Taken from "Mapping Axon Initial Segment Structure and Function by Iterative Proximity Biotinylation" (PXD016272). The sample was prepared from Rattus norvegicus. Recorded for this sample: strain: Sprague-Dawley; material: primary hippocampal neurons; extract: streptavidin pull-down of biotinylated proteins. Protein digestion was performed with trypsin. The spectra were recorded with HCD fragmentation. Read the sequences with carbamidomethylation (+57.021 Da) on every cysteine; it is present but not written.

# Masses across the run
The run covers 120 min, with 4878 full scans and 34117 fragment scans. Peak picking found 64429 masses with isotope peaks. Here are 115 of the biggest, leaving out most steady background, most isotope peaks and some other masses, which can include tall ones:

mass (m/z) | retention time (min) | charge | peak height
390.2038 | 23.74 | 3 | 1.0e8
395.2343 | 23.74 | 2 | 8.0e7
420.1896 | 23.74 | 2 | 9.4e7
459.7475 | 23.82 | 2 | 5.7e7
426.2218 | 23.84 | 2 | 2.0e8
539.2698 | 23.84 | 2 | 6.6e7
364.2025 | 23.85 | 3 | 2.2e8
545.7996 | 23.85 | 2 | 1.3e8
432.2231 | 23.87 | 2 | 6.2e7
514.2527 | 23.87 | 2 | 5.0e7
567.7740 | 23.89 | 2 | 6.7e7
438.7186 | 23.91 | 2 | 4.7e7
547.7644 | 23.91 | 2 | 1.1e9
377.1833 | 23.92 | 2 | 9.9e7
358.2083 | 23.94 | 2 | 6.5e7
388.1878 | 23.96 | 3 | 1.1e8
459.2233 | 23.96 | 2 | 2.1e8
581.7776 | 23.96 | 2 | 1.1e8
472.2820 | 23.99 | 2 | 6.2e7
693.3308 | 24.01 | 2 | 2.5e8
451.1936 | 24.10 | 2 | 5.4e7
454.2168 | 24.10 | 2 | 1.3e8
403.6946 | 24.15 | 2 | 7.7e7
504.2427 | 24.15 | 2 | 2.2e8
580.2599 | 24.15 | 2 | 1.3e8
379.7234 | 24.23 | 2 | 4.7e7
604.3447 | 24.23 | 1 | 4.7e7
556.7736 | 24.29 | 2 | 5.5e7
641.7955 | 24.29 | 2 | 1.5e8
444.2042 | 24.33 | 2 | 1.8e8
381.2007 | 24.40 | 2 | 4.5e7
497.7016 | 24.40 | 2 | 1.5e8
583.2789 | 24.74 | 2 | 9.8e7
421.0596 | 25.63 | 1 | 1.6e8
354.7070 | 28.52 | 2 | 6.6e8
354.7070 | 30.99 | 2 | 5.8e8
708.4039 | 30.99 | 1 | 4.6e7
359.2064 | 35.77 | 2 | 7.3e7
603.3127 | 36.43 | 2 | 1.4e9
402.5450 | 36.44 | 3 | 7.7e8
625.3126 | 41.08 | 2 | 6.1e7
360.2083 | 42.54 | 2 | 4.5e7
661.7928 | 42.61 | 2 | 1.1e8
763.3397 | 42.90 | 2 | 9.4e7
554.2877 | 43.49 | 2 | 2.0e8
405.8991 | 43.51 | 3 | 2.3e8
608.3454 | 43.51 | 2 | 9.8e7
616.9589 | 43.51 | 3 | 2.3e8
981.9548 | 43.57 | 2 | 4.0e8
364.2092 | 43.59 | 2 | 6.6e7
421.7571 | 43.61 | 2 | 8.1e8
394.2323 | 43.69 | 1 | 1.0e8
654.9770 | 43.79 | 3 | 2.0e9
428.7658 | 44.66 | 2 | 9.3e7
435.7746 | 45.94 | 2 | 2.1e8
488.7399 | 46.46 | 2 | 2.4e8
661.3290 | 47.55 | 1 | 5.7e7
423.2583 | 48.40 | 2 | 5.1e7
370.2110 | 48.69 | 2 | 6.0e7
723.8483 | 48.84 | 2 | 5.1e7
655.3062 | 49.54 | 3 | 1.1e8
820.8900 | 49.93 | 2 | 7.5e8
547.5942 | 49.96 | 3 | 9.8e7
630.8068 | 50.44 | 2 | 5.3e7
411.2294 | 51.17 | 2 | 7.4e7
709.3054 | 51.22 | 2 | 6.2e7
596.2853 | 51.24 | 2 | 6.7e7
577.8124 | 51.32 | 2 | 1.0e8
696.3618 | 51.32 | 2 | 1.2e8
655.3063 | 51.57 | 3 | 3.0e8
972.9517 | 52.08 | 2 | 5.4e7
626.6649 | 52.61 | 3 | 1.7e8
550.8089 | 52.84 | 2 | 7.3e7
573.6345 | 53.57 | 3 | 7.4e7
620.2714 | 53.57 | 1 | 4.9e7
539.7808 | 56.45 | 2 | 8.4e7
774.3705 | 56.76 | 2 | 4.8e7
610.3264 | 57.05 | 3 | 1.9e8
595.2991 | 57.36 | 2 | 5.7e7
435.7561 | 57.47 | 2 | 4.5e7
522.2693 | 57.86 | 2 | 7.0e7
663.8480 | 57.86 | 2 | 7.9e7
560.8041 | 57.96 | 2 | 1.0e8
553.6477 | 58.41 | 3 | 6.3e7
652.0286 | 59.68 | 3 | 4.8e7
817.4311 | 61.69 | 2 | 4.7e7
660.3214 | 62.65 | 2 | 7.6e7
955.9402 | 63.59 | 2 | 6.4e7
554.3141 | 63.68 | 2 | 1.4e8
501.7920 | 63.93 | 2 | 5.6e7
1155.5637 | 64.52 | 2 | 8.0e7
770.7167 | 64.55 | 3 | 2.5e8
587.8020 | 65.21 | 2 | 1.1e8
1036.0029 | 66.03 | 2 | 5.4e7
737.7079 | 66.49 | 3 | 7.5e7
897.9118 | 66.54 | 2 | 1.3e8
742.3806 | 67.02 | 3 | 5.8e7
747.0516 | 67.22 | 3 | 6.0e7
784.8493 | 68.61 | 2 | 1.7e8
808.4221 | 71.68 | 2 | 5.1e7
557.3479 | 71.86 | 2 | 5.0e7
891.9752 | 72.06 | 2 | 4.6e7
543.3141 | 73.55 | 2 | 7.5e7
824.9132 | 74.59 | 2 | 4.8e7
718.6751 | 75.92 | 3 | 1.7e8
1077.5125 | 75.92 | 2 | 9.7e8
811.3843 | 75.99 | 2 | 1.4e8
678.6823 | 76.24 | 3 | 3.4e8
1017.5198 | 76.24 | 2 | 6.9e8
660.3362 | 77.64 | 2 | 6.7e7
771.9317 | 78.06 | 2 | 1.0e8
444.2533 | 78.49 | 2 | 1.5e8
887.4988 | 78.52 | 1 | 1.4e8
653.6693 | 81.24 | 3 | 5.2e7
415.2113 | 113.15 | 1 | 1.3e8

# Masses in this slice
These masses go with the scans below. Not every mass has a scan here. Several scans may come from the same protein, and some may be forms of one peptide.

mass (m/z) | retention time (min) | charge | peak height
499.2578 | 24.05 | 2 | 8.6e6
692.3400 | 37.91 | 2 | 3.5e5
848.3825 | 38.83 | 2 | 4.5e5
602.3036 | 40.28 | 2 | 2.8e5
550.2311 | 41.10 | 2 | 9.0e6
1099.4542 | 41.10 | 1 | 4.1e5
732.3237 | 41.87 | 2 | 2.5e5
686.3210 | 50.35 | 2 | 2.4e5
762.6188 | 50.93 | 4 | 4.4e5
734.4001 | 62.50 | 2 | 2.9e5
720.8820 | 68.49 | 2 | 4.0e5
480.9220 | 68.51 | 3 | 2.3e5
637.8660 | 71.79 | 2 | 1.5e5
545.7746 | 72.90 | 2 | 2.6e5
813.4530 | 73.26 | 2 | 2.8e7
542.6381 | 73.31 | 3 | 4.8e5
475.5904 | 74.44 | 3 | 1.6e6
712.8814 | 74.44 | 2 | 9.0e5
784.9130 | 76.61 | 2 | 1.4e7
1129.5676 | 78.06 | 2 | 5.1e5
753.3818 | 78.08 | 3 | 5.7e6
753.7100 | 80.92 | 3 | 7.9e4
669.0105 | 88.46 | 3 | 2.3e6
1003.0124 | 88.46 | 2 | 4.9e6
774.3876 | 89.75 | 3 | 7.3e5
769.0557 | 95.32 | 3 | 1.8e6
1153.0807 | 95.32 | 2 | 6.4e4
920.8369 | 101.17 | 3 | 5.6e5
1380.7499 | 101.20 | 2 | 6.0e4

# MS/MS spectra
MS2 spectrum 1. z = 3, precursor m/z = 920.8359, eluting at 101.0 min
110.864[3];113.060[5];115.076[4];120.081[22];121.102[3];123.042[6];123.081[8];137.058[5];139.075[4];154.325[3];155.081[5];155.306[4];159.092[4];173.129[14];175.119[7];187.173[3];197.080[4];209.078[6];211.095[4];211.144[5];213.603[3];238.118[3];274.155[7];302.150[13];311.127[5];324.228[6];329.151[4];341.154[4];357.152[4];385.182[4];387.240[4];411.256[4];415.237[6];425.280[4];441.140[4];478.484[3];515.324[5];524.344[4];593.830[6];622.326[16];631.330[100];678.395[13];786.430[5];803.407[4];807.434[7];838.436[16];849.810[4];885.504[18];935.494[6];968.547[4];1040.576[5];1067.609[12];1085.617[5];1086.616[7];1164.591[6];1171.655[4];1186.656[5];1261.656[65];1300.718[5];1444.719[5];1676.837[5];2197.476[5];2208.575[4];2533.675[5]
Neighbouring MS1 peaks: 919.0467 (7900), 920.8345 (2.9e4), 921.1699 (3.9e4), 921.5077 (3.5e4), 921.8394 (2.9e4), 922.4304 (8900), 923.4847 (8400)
Ions assigned: 631.330 (y12++); 1261.656 (y12); 120.081 (F immonium); 838.436 (y16++); 622.326 (y12-H2O++); 173.129 (a2); 302.150 (int. PGF); 678.395 (y6); 1067.609 (b10-H2O); 807.434 (y7); 175.119 (y1); 935.494 (y8); 415.237 (int. PGFL); 324.228 (int. IPL); 1164.591 (y11); 211.144 (int. IP); 155.081 (int. PG); 515.324 (y5); 1085.617 (b10); 524.344 (b5); 411.256 (b4); 968.547 (b9-H2O)
Likeliest peptide: SIPLITFVDVPGFLPGTAQEYGGIIR 0.90
From: Propionyl-CoA carboxylase beta chain, mitochondrial (Pccb, P07633)

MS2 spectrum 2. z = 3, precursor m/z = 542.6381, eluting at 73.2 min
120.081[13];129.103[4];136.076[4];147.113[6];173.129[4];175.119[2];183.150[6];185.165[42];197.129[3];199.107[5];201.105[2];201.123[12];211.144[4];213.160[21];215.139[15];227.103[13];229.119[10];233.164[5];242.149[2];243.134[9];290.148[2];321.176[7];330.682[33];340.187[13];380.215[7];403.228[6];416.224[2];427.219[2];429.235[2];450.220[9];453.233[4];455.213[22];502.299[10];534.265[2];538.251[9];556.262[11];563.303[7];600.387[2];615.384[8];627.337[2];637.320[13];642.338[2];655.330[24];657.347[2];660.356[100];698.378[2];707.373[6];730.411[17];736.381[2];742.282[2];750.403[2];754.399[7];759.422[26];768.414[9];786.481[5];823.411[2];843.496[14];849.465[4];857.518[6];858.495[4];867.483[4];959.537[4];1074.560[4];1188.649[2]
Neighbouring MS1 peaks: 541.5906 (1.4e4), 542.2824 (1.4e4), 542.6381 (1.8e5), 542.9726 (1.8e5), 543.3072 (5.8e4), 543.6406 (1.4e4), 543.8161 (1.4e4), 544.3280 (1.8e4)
Ions assigned: 660.356 (y6); 185.165 (a2); 330.682 (y6++); 759.422 (y7); 655.330 (int. PELDTV); 455.213 (int. PELD); 213.160 (b2); 227.103 (int. PE); 340.187 (int. PEL); 201.123 (int. TV); 556.262 (int. PELDT); 229.119 (int. LD); 768.414 (b7); 450.220 (y4); 563.303 (y5); 380.215 (y7++); 321.176 (y3); 707.373 (y13++); 147.113 (y1); 183.150 (int. PL-CO); 199.107 (int. PE-CO); 1074.560 (y10); 173.129 (int. TV-CO); 849.465 (b8-H2O); 211.144 (int. PL); 129.103 (y1-H2O); 858.495 (y8); 959.537 (y9); 867.483 (b8); 197.129 (int. VP); 698.378 (y13-H2O++); 750.403 (b7-H2O); 427.219 (int. PLES); 429.235 (int. LDTV)
Likeliest peptide: LVPELDTVVPLESSK 0.99
From: Propionyl-CoA carboxylase beta chain, mitochondrial (Pccb, P07633)
Further peaks fit a co-eluting peptide: EIIDLVLDR (2+, m/z 543.31): 175.119 (y1); 243.134 (b2); 290.148 (y2); 403.228 (y3); 502.299 (y4); 615.384 (y5); 730.411 (y6); 843.496 (y7)

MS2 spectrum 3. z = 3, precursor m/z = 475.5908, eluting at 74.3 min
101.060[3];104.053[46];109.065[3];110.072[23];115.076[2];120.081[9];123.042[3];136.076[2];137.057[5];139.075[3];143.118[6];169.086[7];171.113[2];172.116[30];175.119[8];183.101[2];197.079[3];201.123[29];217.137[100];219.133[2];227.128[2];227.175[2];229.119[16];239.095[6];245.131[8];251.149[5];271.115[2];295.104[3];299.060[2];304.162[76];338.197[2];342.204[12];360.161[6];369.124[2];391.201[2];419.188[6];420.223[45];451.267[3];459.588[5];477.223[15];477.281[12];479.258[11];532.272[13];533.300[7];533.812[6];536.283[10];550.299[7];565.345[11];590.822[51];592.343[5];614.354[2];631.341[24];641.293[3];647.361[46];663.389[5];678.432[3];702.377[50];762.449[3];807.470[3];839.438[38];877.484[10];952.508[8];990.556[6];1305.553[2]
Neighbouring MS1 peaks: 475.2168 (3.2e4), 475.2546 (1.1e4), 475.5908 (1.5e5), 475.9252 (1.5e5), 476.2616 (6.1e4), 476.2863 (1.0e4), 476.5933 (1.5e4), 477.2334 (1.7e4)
Ions assigned: 217.137 (a2); 304.162 (y2); 590.822 (y10++); 702.377 (y6); 647.361 (y11++); 104.053 (M immonium); 420.223 (y7++); 839.438 (y7); 201.123 (int. LD-CO); 631.341 (y5); 110.072 (H immonium); 229.119 (int. LD); 532.272 (y4); 342.204 (int. LDI); 479.258 (int. DIIH); 245.131 (b2); 175.119 (y1); 533.300 (y9++); 143.118 (int. AV-CO); 419.188 (y3); 360.161 (b3); 251.149 (int. IH); 227.175 (int. II); 171.113 (int. AV)
Likeliest peptide: MLDIIHAVIDER 0.99
From: Propionyl-CoA carboxylase beta chain, mitochondrial (Pccb, P07633)

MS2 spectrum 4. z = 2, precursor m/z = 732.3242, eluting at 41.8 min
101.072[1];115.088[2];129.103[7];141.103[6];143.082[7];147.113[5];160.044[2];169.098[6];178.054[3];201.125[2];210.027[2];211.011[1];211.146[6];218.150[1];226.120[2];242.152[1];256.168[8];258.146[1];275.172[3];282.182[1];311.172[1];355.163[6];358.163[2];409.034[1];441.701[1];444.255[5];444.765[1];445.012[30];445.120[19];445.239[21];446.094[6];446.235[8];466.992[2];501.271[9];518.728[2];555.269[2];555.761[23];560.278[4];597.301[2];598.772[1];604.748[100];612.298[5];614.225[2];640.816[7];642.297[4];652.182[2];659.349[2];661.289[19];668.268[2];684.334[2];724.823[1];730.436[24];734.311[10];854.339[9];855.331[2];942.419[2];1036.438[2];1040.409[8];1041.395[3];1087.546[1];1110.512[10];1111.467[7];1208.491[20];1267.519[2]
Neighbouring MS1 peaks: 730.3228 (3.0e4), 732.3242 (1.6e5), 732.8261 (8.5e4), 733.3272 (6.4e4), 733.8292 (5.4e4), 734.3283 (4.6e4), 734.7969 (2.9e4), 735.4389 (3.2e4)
Ions assigned: 604.748 (y12++); 555.761 (y12-H3PO4++); 1208.491 (y12); 661.289 (y13++); 1110.512 (y12-H3PO4); 501.271 (y5); 854.339 (y8); 1040.409 (y10); 256.168 (b3); 143.082 (b2); 129.103 (y1-H2O); 169.098 (int. PA); 355.163 (int. PAGE); 141.103 (int. PA-CO); 211.146 (int. LP); 612.298 (y13-H3PO4++); 147.113 (y1); 275.172 (y3); 226.120 (int. PAG); 668.268 (y6); 201.125 (y2-NH3); 942.419 (y10-H3PO4); 115.088 (a2); 282.182 (int. ALP); 258.146 (y3-NH3); 218.150 (y2)
Likeliest peptide: AALPAGEGES(ph)PEGAK 0.99
From: Amphiphysin (Amph, O08838)

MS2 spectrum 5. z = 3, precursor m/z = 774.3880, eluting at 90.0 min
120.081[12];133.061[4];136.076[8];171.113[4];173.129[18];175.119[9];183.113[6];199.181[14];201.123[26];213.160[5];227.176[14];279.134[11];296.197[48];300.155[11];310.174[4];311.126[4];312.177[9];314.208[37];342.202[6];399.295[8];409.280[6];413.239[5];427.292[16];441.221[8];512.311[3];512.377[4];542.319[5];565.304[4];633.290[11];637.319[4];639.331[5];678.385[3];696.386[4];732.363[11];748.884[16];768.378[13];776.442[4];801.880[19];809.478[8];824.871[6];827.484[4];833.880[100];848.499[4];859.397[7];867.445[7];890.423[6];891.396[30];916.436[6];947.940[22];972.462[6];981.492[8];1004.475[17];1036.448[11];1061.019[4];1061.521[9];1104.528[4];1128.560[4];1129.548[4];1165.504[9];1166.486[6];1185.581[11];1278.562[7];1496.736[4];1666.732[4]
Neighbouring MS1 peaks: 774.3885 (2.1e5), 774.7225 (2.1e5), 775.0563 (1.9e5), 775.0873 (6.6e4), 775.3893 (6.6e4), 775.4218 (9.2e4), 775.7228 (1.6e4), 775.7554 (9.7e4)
Ions assigned: 833.880 (y14++); 296.197 (b3-H2O); 314.208 (b3); 891.396 (y15++); 201.123 (b2); 947.940 (y16++); 801.880 (y14-CH4SO++); 173.129 (a2); 1004.475 (y17++); 427.292 (b4); 199.181 (int. LL-CO); 227.176 (int. LL); 768.378 (parent-H2O+++); 120.081 (F immonium); 1036.448 (y8); 175.119 (y1); 312.177 (y2); 1165.504 (y9); 1061.521 (y18++ isotope); 441.221 (y3); 399.295 (a4); 809.478 (b8); 1278.562 (y10); 859.397 (y15-CH4SO++); 824.871 (y14-H2O++); 342.202 (int. LLD); 409.280 (b4-H2O); 183.113 (b2-H2O); 1061.019 (y18++); 1104.528 (y19++); 1666.732 (y14)
Likeliest peptide: ISLLLDPGSFLESDM(ox)FVEHR 0.99
From: Propionyl-CoA carboxylase beta chain, mitochondrial (Pccb, P07633)
Further peaks fit a co-eluting peptide: LGEIVTTIPTIGFNVETVEYK (3+, m/z 775.09): 171.113 (b2); 300.155 (b3); 310.174 (y2); 413.239 (b4); 512.311 (b5); 639.331 (y5); 827.484 (b8); 867.445 (y7); 981.492 (y8); 1128.560 (y9); 1185.581 (y10)

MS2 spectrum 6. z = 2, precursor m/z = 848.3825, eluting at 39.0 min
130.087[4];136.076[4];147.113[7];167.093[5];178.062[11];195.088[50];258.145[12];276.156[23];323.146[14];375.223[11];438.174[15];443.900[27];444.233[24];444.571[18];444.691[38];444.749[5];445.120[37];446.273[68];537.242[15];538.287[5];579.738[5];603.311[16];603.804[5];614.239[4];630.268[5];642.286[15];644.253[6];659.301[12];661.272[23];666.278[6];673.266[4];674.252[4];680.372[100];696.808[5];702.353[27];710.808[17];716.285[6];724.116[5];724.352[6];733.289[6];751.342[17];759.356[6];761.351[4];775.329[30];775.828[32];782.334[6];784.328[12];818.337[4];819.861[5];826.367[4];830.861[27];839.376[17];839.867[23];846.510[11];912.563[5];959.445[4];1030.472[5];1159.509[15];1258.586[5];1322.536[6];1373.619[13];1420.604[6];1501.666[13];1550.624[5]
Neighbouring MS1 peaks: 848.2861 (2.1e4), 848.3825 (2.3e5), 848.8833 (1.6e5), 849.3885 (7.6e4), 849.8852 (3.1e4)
Ions assigned: 195.088 (b2); 775.828 (b14++ isotope); 775.329 (b14++); 276.156 (y2); 839.867 (parent-NH3++); 661.272 (b12++); 839.376 (parent-H2O++); 751.342 (y13++); 710.808 (b13++); 438.174 (b4); 1159.509 (y10); 537.242 (b5); 323.146 (b3); 1373.619 (y12); 1501.666 (y13); 258.145 (y2-H2O); 375.223 (y3); 147.113 (y1); 666.278 (b6); 1420.604 (b13); 538.287 (y4); 579.738 (b11++); 167.093 (a2); 1258.586 (y11); 819.861 (y14++); 1030.472 (y9); 959.445 (y8); 130.087 (y1-NH3); 136.076 (Y immonium)
Likeliest peptide: GHQDVEAAQAEYVEK, carrying a sodium ion in place of a proton (+21.982 Da) at an undetermined site 0.90
From: a variant or close relative of Propionyl-CoA carboxylase beta chain, mitochondrial (Pccb, P07633)

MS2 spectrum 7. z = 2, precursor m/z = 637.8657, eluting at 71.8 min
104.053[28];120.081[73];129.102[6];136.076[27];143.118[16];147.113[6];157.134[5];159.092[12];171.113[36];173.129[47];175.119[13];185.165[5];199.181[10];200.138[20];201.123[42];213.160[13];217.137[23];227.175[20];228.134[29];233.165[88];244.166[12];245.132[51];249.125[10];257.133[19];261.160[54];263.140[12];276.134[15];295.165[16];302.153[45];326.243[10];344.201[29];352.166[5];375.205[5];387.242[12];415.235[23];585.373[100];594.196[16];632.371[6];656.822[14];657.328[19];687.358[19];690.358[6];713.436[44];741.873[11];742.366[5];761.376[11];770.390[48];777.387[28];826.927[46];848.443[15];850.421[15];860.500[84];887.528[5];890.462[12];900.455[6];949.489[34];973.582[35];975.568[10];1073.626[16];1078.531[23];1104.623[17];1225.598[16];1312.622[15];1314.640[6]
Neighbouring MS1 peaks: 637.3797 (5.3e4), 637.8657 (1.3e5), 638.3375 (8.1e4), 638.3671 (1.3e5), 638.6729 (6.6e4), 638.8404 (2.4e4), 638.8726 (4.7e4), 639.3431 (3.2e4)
Ions assigned: 585.373 (y5); 860.500 (y7); 120.081 (F immonium); 770.390 (b7-NH3); 302.153 (b3); 713.436 (y6); 171.113 (b2); 973.582 (y8); 104.053 (M immonium); 415.235 (b4); 1104.623 (y9); 143.118 (a2); 175.119 (y1); 387.242 (a4)
Likeliest peptide: VAMLFQPTVLR 0.99
From: Immunoglobulin-like domain containing receptor 2 (Ildr2, D3ZGJ1)

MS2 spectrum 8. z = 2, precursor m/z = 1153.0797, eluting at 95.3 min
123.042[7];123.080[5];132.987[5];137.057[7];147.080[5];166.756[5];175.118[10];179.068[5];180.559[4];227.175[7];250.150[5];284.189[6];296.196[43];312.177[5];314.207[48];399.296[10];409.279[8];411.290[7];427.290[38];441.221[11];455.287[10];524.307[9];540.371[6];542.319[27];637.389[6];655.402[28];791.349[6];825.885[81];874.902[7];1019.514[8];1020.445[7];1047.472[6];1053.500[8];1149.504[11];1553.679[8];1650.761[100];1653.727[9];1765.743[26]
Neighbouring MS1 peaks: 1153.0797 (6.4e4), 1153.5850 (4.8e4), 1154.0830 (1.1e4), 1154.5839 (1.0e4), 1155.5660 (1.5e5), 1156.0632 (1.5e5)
Against scan 5, this peptide measures about 16.00 Da lighter. Shared peaks include scan 5's b3, b4, y1, y2 and y3. Moved by the same mass, divided by the ion's charge: scan 5's y8 to 1020.445, y9 to 1149.504, y14 to 1650.761, y14++ to 825.885.
Ions assigned: 1650.761 (y14); 825.885 (y14++); 314.207 (b3); 296.196 (b3-H2O); 427.290 (b4); 655.402 (b6); 1149.504 (y9); 441.221 (y3); 455.287 (int. LLLD); 175.118 (y1); 399.296 (a4); 409.279 (b4-H2O); 1553.679 (y13); 227.175 (int. LL); 1020.445 (y8); 540.371 (b5); 637.389 (b6-H2O); 312.177 (y2)
Likeliest peptide: ISLLLDPGSFLESDMFVEHR 0.99
From: Propionyl-CoA carboxylase beta chain, mitochondrial (Pccb, P07633)

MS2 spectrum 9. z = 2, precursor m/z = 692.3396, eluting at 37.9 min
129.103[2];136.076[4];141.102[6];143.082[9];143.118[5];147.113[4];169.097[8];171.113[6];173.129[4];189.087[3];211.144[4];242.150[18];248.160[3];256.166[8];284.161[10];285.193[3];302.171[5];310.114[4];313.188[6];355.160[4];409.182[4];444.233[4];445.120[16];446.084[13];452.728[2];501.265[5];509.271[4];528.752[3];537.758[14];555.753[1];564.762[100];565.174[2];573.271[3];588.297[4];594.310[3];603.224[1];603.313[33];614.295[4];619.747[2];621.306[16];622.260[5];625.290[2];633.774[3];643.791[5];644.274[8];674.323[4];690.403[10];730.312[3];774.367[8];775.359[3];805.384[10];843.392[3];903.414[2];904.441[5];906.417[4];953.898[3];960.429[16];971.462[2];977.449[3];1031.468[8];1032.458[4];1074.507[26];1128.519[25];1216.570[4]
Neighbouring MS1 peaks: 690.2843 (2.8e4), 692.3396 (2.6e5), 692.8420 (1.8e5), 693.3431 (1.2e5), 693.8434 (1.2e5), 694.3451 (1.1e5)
Compared with scan 4, the neutral mass is about 79.97 Da lighter. Shared peaks include that scan's b2, b3, y1 and y5. Shifted by that mass, divided by the ion's charge: that scan's y6 to 588.297, y8 to 774.367, y10 to 960.429, y12 to 1128.519, y12++ to 564.762.
Ions assigned: 564.762 (y12++); 1128.519 (y12); 960.429 (y10); 621.306 (y13++); 143.082 (b2); 1031.468 (y11); 774.367 (y8); 169.097 (int. PA); 256.166 (b3); 141.102 (int. PA-CO); 501.265 (y5); 211.144 (int. LP); 588.297 (y6); 147.113 (y1); 355.160 (int. PAGE); 903.414 (y9); 129.103 (y1-H2O); 555.753 (y12-H2O++)
Likeliest peptide: AALPAGEGESPEGAK 0.99
From: Amphiphysin (Amph, O08838)

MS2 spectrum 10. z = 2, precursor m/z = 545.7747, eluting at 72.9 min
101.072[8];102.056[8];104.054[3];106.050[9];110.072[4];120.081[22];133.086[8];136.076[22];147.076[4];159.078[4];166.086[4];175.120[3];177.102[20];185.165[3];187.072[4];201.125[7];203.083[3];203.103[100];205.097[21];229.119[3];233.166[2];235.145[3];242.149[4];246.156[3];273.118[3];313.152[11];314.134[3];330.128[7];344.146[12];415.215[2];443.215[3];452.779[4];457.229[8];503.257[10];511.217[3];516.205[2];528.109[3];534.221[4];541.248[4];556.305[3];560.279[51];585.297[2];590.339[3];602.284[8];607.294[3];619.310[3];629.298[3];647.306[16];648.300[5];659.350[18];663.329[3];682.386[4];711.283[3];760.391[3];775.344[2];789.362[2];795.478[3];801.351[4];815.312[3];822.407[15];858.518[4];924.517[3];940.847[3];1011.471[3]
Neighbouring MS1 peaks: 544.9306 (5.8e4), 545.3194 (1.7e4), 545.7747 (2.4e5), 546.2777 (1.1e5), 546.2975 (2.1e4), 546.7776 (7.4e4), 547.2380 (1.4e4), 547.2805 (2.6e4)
Ions assigned: 203.103 (y2); 120.081 (F immonium); 205.097 (b2); 177.102 (a2); 647.306 (b6); 344.146 (int. DDI); 313.152 (y3-H2O); 106.050 (y1); 457.229 (int. DDII); 101.072 (Q immonium); 330.128 (int. VDD); 201.125 (int. DI-CO); 534.221 (b5); 242.149 (int. IQ); 443.215 (int. VDDI); 314.134 (y3-NH3); 229.119 (int. DI); 760.391 (b7); 619.310 (a6); 629.298 (b6-H2O)
Likeliest peptide: GFVDDIIQPS 0.99
From: Propionyl-CoA carboxylase beta chain, mitochondrial (Pccb, P07633)

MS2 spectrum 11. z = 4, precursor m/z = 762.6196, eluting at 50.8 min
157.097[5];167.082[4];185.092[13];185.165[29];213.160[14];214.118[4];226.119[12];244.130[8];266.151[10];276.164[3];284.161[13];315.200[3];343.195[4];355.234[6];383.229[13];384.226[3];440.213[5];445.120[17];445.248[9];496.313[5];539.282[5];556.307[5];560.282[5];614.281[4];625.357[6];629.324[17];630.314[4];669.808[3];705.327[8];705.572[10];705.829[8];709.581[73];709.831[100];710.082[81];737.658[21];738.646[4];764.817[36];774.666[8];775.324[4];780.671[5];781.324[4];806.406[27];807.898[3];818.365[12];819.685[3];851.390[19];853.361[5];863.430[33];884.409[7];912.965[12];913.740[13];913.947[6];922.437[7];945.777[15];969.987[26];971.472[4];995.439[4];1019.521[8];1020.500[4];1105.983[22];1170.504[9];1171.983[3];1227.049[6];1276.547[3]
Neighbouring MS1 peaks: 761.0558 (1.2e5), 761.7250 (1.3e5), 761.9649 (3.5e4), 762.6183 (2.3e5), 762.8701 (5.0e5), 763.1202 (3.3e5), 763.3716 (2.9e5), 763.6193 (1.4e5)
Ions assigned: 709.831 (y26++++ isotope); 710.082 (y26++++ 2nd isotope); 709.581 (y26++++); 185.165 (a2); 1105.983 (y20++); 737.658 (y20+++); 851.390 (y23+++); 945.777 (y26+++); 213.160 (b2); 818.365 (y22+++); 1170.504 (y21++); 884.409 (y24+++); 1227.049 (y22++); 780.671 (y21+++); 496.313 (b5); 276.164 (y2)
Likeliest peptide: VIPSVVIEPASNHEGEEHQETTTGTETR 0.90
From: Amphiphysin (Amph, O08838)

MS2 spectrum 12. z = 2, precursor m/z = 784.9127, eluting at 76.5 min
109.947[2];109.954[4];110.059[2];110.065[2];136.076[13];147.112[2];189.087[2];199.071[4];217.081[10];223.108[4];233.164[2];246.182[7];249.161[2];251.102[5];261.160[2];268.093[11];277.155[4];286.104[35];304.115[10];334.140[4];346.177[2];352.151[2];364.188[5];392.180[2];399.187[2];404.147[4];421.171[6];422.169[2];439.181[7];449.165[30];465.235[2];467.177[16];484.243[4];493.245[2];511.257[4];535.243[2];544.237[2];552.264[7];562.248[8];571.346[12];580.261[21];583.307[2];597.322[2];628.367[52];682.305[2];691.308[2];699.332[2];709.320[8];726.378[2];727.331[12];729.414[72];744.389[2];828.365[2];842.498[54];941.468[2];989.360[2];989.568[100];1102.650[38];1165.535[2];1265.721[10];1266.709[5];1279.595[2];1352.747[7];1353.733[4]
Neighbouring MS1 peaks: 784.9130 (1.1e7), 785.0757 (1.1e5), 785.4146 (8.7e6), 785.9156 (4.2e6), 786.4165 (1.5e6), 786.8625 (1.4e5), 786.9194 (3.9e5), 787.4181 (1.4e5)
Ions assigned: 989.568 (y9); 729.414 (y7); 842.498 (y8); 628.367 (y6); 1102.650 (y10); 286.104 (b3-H2O); 449.165 (b4-H2O); 580.261 (b5); 467.177 (b4); 136.076 (Y immonium); 727.331 (b6); 571.346 (y5); 217.081 (b2); 304.115 (b3); 1265.721 (y11); 709.320 (b6-H2O); 562.248 (b5-H2O); 1352.747 (y12); 439.181 (a4); 552.264 (a5); 246.182 (y2); 251.102 (int. SY); 364.188 (int. SYL); 334.140 (int. TSY-H2O); 223.108 (int. SY-CO); 199.071 (b2-H2O); 277.155 (int. YL); 511.257 (int. SYLF); 346.177 (int. SYL-H2O); 249.161 (int. YL-CO); 147.112 (y1); 189.087 (a2); 352.151 (int. TSY); 465.235 (int. TSYL); 699.332 (a6); 261.160 (int. LF); 233.164 (int. LF-CO); 941.468 (b8)
Likeliest peptide: DTSYLFITGPEVVK 0.99
From: a variant or close relative of Propionyl-CoA carboxylase beta chain, mitochondrial (Pccb, P07633)

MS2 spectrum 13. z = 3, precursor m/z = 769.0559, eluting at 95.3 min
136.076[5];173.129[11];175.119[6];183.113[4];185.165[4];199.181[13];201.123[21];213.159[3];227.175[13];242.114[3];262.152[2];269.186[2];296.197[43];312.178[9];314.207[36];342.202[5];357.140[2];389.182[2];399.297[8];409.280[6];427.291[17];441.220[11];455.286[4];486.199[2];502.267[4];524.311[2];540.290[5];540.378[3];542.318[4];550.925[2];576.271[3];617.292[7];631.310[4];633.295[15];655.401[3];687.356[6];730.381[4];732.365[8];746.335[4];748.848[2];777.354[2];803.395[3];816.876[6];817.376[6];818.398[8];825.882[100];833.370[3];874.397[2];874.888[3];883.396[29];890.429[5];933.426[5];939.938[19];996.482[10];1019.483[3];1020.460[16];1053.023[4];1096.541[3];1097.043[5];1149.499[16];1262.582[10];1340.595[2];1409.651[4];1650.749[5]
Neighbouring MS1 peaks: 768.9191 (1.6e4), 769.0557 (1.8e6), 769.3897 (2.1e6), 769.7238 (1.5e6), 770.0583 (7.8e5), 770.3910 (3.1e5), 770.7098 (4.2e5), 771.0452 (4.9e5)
Same neutral mass as scan 8, at another charge and at about the same time. Recurring here: that scan's b6, y1, y2, y3, y8, y9, y14 and y14++.
Ions assigned: 825.882 (y14++); 296.197 (b3-H2O); 314.207 (b3); 883.396 (y15++); 201.123 (b2); 939.938 (y16++); 427.291 (b4); 1149.499 (y9); 1020.460 (y8); 227.175 (int. LL); 199.181 (int. LL-CO); 173.129 (a2); 441.220 (y3); 996.482 (y17++); 1262.582 (y10); 312.178 (y2); 399.297 (a4); 818.398 (y6); 409.280 (b4-H2O); 817.376 (y14-NH3++); 687.356 (y5); 175.119 (y1); 816.876 (y14-H2O++); 342.202 (int. LLD); 540.290 (y4); 933.426 (y7); 1650.749 (y14); 1097.043 (y19++ isotope); 183.113 (b2-H2O); 1409.651 (y11); 502.267 (int. PGSFL); 455.286 (int. LLLD); 1053.023 (y18++); 631.310 (int. PGSFLE); 242.114 (int. PGS); 874.888 (y15-NH3++); 1096.541 (y19++); 655.401 (b6); 540.378 (b5); 357.140 (int. DPGS); 389.182 (int. PGSF); 874.397 (y15-H2O++); 748.848 (y12++); 777.354 (y13++)
Likeliest peptide: ISLLLDPGSFLESDMFVEHR 0.99
From: Propionyl-CoA carboxylase beta chain, mitochondrial (Pccb, P07633)

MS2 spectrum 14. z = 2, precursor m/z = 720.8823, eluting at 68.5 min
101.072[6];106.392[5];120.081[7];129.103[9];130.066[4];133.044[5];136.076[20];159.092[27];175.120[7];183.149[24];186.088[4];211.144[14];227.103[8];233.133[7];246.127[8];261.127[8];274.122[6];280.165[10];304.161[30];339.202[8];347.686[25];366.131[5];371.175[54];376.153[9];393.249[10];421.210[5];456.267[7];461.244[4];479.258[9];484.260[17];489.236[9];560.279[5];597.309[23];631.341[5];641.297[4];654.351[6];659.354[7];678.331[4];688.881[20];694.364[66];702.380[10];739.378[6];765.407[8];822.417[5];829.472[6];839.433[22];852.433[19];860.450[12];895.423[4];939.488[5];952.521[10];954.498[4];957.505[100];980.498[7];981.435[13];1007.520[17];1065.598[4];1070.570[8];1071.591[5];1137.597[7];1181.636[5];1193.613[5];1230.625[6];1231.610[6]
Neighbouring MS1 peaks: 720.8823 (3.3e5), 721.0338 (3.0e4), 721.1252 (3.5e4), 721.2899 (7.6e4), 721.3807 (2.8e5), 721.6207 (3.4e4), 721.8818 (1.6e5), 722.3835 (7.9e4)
Compared with scan 3, the neutral mass is about 16.00 Da heavier. Recurring here: that scan's y1, y2, y5, y6 and y7. Moved by the same mass: that scan's b2 to 261.127, b3 to 376.153.
Ions assigned: 304.161 (y2); 839.433 (y7); 688.881 (parent-CH4SO++); 702.380 (y6); 952.521 (y8); 489.236 (b4); 376.153 (b3); 261.127 (b2); 1137.597 (b10); 175.120 (y1); 233.133 (a2); 739.378 (b6); 631.341 (y5); 822.417 (y7-NH3); 1065.598 (y9); 461.244 (a4)
Likeliest peptide: M(ox)LDIIHAVIDER 0.99
From: Propionyl-CoA carboxylase beta chain, mitochondrial (Pccb, P07633)

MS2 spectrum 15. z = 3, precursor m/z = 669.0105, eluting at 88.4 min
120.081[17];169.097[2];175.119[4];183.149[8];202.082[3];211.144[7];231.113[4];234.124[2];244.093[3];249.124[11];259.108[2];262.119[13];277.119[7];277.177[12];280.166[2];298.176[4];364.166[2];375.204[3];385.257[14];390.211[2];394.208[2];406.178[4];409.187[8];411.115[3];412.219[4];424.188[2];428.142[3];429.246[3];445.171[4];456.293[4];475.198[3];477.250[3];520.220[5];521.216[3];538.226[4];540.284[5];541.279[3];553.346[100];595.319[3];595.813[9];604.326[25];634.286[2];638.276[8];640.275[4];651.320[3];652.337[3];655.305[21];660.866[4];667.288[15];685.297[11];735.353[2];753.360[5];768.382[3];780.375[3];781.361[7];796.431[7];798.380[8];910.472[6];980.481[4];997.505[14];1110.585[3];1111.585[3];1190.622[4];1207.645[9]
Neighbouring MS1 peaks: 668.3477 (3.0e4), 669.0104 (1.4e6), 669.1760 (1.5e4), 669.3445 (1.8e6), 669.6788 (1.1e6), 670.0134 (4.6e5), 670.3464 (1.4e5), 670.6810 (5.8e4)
Ions assigned: 553.346 (y5); 604.326 (y11++); 655.305 (int. PLSNQD); 120.081 (F immonium); 667.288 (b5-H2O); 997.505 (y9); 385.257 (y3); 262.119 (int. FN); 277.177 (y5++); 685.297 (b5); 249.124 (a2); 595.813 (y11-NH3++); 1207.645 (y11); 409.187 (int. FFN); 183.149 (int. LP-CO); 798.380 (b6); 796.431 (y7); 781.361 (b6-NH3); 211.144 (int. LP); 277.119 (b2); 910.472 (y8); 520.220 (b4-H2O); 456.293 (y4); 406.178 (b3-H2O); 538.226 (b4); 298.176 (int. PLS); 445.171 (int. SNQD); 980.481 (y9-NH3); 175.119 (y1); 660.866 (y12++); 1190.622 (y11-NH3); 412.219 (int. PLSN); 375.204 (int. NFL); 595.319 (y11-H2O++); 244.093 (int. QD); 1111.585 (y10 isotope); 202.082 (int. SN); 780.375 (b6-H2O); 1110.585 (y10); 234.124 (int. FN-CO); 390.211 (y7-NH3++); 280.166 (int. PLS-H2O); 424.188 (b3); 169.097 (int. PA); 259.108 (b2-H2O)
Likeliest peptide: EFFNFLPLSNQDPAPIR 0.99
From: a variant or close relative of Propionyl-CoA carboxylase beta chain, mitochondrial (Pccb, P07633)

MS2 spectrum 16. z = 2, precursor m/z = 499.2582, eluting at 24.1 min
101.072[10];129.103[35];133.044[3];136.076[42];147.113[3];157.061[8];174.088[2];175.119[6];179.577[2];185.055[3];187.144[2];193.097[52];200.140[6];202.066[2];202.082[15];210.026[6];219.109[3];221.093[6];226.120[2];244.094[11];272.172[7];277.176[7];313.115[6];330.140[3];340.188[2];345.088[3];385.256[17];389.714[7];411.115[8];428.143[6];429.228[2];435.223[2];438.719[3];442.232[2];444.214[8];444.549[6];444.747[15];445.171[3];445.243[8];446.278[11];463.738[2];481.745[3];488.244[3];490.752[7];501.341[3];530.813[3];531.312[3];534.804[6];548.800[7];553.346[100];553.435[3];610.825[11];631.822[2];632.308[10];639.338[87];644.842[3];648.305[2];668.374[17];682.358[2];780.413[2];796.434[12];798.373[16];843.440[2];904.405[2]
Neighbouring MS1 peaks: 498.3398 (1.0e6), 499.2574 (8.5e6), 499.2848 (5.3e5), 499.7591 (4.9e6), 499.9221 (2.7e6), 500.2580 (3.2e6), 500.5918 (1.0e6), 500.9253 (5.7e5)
Relative to scan 15, the neutral mass is about 1007.51 Da lighter. Shared peaks include scan 15's y1, y3, y5, y5++ and y7.
Ions assigned: 553.346 (y5); 668.374 (y6); 385.256 (y3); 202.082 (b2); 796.434 (y7); 101.072 (Q immonium); 277.176 (y5++); 389.714 (y7-H2O++); 313.115 (b3-NH3); 175.119 (y1); 428.143 (b4-NH3); 185.055 (b2-NH3); 330.140 (b3); 445.171 (b4); 174.088 (a2)
Likeliest peptide: SNQDPAPIR 0.98
From: a variant or close relative of Propionyl-CoA carboxylase beta chain, mitochondrial (Pccb, P07633)

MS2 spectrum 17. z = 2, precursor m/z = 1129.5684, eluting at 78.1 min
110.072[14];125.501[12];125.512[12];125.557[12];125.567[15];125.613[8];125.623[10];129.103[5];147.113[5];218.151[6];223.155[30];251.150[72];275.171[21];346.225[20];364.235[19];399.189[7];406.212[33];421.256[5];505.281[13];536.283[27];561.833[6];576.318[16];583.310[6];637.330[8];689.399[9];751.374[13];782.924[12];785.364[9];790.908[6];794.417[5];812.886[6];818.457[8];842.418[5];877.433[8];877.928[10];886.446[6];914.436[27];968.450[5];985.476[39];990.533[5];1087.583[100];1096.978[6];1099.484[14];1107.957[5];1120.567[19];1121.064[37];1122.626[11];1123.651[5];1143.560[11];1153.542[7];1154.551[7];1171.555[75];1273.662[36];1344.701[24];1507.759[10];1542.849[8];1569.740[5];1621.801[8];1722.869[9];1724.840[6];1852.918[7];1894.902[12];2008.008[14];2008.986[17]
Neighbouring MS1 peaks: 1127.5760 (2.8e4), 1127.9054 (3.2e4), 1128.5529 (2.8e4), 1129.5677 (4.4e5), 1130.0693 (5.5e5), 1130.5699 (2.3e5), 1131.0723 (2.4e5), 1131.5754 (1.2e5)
Ions assigned: 1087.583 (y11); 1171.555 (b10); 251.150 (b2); 985.476 (b9); 1121.064 (parent-NH3++); 1273.662 (y12); 406.212 (y4); 223.155 (a2); 536.283 (b5); 914.436 (b8); 1344.701 (y13); 275.171 (y3); 346.225 (b3-H2O); 1120.567 (parent-H2O++); 364.235 (b3); 576.318 (y6); 110.072 (H immonium); 751.374 (b7); 505.281 (y5); 1894.902 (y18); 1143.560 (a10); 877.928 (b16++ isotope); 1507.759 (y14); 689.399 (y7); 1722.869 (y16); 785.364 (b14++); 877.433 (b16++); 1621.801 (y15); 637.330 (b6); 1154.551 (b10-H2O isotope); 399.189 (int. PTAE); 1153.542 (b10-H2O); 1852.918 (b17); 583.310 (int. PTAEIA); 218.151 (y2); 886.446 (a8); 968.450 (b9-NH3); 990.533 (y10); 1569.740 (b14); 129.103 (y1-H2O); 147.113 (y1); 421.256 (b4)
Likeliest peptide: HLLGDTNYAWPTAEIAVMGAK 0.99
From: Propionyl-CoA carboxylase beta chain, mitochondrial (Pccb, P07633)

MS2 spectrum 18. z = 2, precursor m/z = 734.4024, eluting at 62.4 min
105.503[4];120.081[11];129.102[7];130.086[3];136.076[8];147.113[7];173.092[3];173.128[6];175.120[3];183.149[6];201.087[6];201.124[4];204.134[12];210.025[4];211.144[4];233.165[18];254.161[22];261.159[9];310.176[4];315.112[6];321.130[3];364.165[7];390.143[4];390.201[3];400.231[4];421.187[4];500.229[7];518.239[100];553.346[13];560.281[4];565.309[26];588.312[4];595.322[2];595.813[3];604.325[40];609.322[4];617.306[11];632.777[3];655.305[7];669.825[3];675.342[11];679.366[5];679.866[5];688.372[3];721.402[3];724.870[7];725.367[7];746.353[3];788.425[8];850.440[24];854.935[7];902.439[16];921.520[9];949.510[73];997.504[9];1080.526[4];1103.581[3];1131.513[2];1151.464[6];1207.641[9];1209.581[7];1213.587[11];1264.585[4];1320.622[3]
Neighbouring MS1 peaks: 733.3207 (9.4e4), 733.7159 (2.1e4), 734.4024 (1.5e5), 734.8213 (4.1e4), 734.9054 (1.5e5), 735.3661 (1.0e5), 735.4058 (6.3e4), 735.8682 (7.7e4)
Ions assigned: 604.325 (y11++); 233.165 (a2); 553.346 (y5); 120.081 (F immonium); 261.159 (b2); 1207.641 (y11); 997.504 (y9); 175.120 (y1); 390.201 (y7-NH3++); 595.813 (y11-NH3++); 595.322 (y11-H2O++)
Likeliest peptide: FLPLSNQDPAPIR 0.35 / something unlisted 0.65
From: a variant or close relative of Propionyl-CoA carboxylase beta chain, mitochondrial (Pccb, P07633), if the peptide is right

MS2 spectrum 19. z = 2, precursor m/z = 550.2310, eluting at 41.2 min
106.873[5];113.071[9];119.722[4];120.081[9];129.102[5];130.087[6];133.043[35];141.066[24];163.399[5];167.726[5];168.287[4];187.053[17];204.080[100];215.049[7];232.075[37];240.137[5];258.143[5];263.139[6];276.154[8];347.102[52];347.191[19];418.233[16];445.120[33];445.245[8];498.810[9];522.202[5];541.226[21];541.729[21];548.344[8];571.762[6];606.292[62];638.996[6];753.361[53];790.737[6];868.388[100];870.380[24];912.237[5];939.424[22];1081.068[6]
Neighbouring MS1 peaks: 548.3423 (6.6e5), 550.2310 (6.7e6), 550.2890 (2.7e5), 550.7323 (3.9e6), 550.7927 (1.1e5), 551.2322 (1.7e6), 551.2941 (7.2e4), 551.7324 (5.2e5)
Ions assigned: 204.080 (a2); 868.388 (y8); 606.292 (y6); 753.361 (y7); 347.102 (b3); 232.075 (b2); 133.043 (a1); 939.424 (y9); 541.729 (parent-H2O++ isotope); 541.226 (parent-H2O++); 347.191 (y3); 418.233 (y4); 120.081 (F immonium); 276.154 (y2); 130.087 (y1-NH3); 258.143 (y2-H2O); 129.102 (y1-H2O)
Likeliest peptide: CADFGMAAEK 0.99
From: Propionyl-CoA carboxylase beta chain, mitochondrial (Pccb, P07633)

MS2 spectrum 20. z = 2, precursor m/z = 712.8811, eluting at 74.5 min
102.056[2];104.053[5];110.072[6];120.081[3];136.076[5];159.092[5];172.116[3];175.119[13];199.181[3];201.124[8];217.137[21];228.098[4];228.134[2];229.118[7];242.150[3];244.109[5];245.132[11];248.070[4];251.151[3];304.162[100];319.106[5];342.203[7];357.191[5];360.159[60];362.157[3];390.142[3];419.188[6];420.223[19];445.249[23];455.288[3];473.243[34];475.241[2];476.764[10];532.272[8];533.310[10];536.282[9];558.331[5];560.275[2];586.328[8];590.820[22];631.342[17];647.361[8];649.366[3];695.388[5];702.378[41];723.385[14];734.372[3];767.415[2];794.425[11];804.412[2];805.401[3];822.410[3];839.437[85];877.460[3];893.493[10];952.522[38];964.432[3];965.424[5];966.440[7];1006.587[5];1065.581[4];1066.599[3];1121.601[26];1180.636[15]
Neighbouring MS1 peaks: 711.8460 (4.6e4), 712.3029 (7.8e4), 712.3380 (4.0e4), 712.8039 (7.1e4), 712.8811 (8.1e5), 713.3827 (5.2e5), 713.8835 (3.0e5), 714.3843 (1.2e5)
Same neutral mass as scan 3, in a different charge state and at about the same time. The peaks in common include scan 3's y4, y5, y6, y7, y7++, y9++, y10++ and y11++.
Ions assigned: 304.162 (y2); 839.437 (y7); 360.159 (b3); 702.378 (y6); 952.522 (y8); 473.243 (b4); 1121.601 (b10); 445.249 (a4); 590.820 (y10++); 217.137 (a2); 420.223 (y7++); 631.342 (y5); 1180.636 (y10); 723.385 (b6); 175.119 (y1); 245.132 (b2); 794.425 (b7); 533.310 (y9++); 893.493 (b8); 476.764 (y8++); 201.124 (int. LD-CO); 532.272 (y4); 647.361 (y11++); 586.328 (b5); 342.203 (int. LDI); 229.118 (int. LD); 419.188 (y3); 110.072 (H immonium); 104.053 (M immonium); 558.331 (a5); 695.388 (a6); 455.288 (int. LDII); 822.410 (y7-NH3); 251.151 (int. IH); 102.056 (E immonium)
Likeliest peptide: MLDIIHAVIDER 0.99
From: Propionyl-CoA carboxylase beta chain, mitochondrial (Pccb, P07633)

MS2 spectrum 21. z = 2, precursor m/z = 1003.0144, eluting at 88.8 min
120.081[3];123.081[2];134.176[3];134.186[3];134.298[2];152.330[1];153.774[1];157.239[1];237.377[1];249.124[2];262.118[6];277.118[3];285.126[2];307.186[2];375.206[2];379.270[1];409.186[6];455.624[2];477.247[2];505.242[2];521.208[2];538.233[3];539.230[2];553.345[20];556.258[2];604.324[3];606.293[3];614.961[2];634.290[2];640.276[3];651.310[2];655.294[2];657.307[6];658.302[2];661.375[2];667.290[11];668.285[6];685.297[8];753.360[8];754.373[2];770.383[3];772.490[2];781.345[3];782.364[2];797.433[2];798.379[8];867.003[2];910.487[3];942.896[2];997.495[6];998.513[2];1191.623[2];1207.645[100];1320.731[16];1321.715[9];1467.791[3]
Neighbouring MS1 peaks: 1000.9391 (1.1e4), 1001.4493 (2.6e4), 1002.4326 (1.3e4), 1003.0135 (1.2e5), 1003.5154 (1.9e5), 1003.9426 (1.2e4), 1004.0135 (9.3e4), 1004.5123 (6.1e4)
The same neutral mass as scan 15, in a different charge state and at about the same time. Recurring here: scan 15's b4, b5, b6, y5, y8, y9, y11 and y11++.
Ions assigned: 1207.645 (y11); 553.345 (y5); 1320.731 (y12); 667.290 (b5-H2O); 685.297 (b5); 798.379 (b6); 657.307 (a5); 997.495 (y9); 262.118 (int. FN); 409.186 (int. FFN); 604.324 (y11++); 770.383 (a6); 781.345 (b6-NH3); 910.487 (y8); 277.118 (b2); 1467.791 (y13); 120.081 (F immonium); 538.233 (b4); 521.208 (b4-NH3); 556.258 (int. FFNF); 249.124 (a2); 375.206 (int. NFL)
Likeliest peptide: EFFNFLPLSNQDPAPIR 0.90
From: a variant or close relative of Propionyl-CoA carboxylase beta chain, mitochondrial (Pccb, P07633)

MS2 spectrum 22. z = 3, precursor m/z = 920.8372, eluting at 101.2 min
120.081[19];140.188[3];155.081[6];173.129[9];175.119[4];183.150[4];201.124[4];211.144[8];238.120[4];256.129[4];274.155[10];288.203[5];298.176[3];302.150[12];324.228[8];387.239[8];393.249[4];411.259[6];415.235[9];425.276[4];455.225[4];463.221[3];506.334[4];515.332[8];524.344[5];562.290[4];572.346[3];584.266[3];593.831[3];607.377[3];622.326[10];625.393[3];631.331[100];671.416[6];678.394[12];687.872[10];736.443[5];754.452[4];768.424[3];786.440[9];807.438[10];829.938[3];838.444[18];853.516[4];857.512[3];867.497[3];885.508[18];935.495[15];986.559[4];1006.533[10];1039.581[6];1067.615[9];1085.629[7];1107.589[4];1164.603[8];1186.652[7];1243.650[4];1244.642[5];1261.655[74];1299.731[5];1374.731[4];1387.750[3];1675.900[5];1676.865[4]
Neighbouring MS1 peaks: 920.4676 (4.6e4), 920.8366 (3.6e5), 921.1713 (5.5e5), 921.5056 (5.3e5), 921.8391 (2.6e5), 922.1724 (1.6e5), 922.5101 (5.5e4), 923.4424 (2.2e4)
The same precursor as scan 1 and at about the same time. The peaks in common include scan 1's y5, y6, y7, y8, y11, y12, y12++ and y16++.
Ions assigned: 631.331 (y12++); 1261.655 (y12); 120.081 (F immonium); 838.444 (y16++); 935.495 (y8); 678.394 (y6); 302.150 (int. PGF); 1006.533 (y9); 622.326 (y12-H2O++); 807.438 (y7); 687.872 (y13++); 415.235 (int. PGFL); 173.129 (a2); 1067.615 (b10-H2O); 324.228 (int. IPL); 515.332 (y5); 211.144 (int. IP); 1164.603 (y11); 1085.629 (b10); 411.259 (b4); 155.081 (int. PG); 671.416 (int. PLITFV); 524.344 (b5); 288.203 (y2); 986.559 (b9); 256.129 (int. PGT); 201.124 (b2); 393.249 (b4-H2O); 1243.650 (y12-H2O); 506.334 (b5-H2O); 1374.731 (y13); 425.276 (int. PLIT); 754.452 (b7-H2O); 175.119 (y1); 853.516 (b8-H2O); 183.150 (int. IP-CO); 1107.589 (y10); 455.225 (int. PGTAQ); 238.120 (int. PGT-H2O); 607.377 (b6-H2O); 298.176 (b3); 625.393 (b6); 572.346 (int. PLITF); 463.221 (int. TFVD); 584.266 (int. PGTAQE); 829.938 (y16-NH3++)
Likeliest peptide: SIPLITFVDVPGFLPGTAQEYGGIIR 0.99
From: Propionyl-CoA carboxylase beta chain, mitochondrial (Pccb, P07633)

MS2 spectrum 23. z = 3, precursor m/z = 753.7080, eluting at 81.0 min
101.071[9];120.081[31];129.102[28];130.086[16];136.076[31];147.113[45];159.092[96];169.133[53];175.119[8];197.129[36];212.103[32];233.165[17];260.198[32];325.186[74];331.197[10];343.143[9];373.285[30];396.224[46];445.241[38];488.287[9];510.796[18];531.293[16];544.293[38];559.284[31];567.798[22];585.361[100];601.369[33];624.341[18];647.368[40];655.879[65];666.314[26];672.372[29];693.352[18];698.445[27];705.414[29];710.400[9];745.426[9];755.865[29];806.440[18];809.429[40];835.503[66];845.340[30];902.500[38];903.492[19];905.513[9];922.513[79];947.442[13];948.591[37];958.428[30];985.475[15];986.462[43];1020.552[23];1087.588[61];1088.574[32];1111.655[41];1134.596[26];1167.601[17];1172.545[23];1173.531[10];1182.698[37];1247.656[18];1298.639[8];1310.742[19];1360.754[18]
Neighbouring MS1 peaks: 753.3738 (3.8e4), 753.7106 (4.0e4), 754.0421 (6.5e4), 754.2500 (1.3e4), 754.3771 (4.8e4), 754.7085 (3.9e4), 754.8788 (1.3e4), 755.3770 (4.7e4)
Ions assigned: none
Likeliest peptide: no peptide assigned

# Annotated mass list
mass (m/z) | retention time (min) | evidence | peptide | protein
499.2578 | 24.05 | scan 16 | SNQDPAPIR | a variant or close relative of Pccb
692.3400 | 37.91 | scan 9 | AALPAGEGESPEGAK | Amph
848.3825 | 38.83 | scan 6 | GHQDVEAAQAEYVEK with a sodium ion in place of a proton (+21.982 Da) (unlocalised) | a variant or close relative of Pccb
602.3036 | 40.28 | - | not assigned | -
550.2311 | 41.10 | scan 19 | CADFGMAAEK | Pccb
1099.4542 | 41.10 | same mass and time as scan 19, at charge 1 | CADFGMAAEK | Pccb
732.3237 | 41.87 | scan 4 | AALPAGEGES(ph)PEGAK | Amph
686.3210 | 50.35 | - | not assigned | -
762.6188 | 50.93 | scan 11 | VIPSVVIEPASNHEGEEHQETTTGTETR | Amph
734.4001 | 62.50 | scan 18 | FLPLSNQDPAPIR (only a guess) | a variant or close relative of Pccb, if the peptide is right
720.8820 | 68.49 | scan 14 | M(ox)LDIIHAVIDER | Pccb
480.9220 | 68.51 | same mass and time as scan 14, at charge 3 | M(ox)LDIIHAVIDER | Pccb
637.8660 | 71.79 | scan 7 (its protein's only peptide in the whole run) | VAMLFQPTVLR | Ildr2 (rests on one peptide)
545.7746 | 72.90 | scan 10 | GFVDDIIQPS | Pccb
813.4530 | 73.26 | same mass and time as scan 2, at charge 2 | LVPELDTVVPLESSK | Pccb
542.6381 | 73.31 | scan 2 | LVPELDTVVPLESSK | Pccb
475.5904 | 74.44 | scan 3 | MLDIIHAVIDER | Pccb
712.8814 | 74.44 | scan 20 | MLDIIHAVIDER | Pccb
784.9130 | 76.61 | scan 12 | DTSYLFITGPEVVK | a variant or close relative of Pccb
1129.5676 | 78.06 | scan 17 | HLLGDTNYAWPTAEIAVMGAK | Pccb
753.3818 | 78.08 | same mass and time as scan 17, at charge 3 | HLLGDTNYAWPTAEIAVMGAK | Pccb
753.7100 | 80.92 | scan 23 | not assigned | -
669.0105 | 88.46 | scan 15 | EFFNFLPLSNQDPAPIR | a variant or close relative of Pccb
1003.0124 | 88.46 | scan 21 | EFFNFLPLSNQDPAPIR | a variant or close relative of Pccb
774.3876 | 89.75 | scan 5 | ISLLLDPGSFLESDM(ox)FVEHR | Pccb
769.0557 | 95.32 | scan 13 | ISLLLDPGSFLESDMFVEHR | Pccb
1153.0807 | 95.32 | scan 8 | ISLLLDPGSFLESDMFVEHR | Pccb
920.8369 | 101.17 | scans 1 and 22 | SIPLITFVDVPGFLPGTAQEYGGIIR | Pccb
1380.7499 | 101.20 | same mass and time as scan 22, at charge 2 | SIPLITFVDVPGFLPGTAQEYGGIIR | Pccb

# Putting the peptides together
- Scans 1, 2, 3, 5, 6, 8, 10, 12, 13, 14, 15, 16, 17, 19, 20, 21 and 22: 11 peptides of Propionyl-CoA carboxylase beta chain, mitochondrial (Pccb, P07633) or of its close relatives. Scan 18 may belong here too.
- Scans 4, 9 and 11: 2 peptides of Amphiphysin (Amph, O08838). These scans cover residues 487-501 and 529-556 of its 683 residues.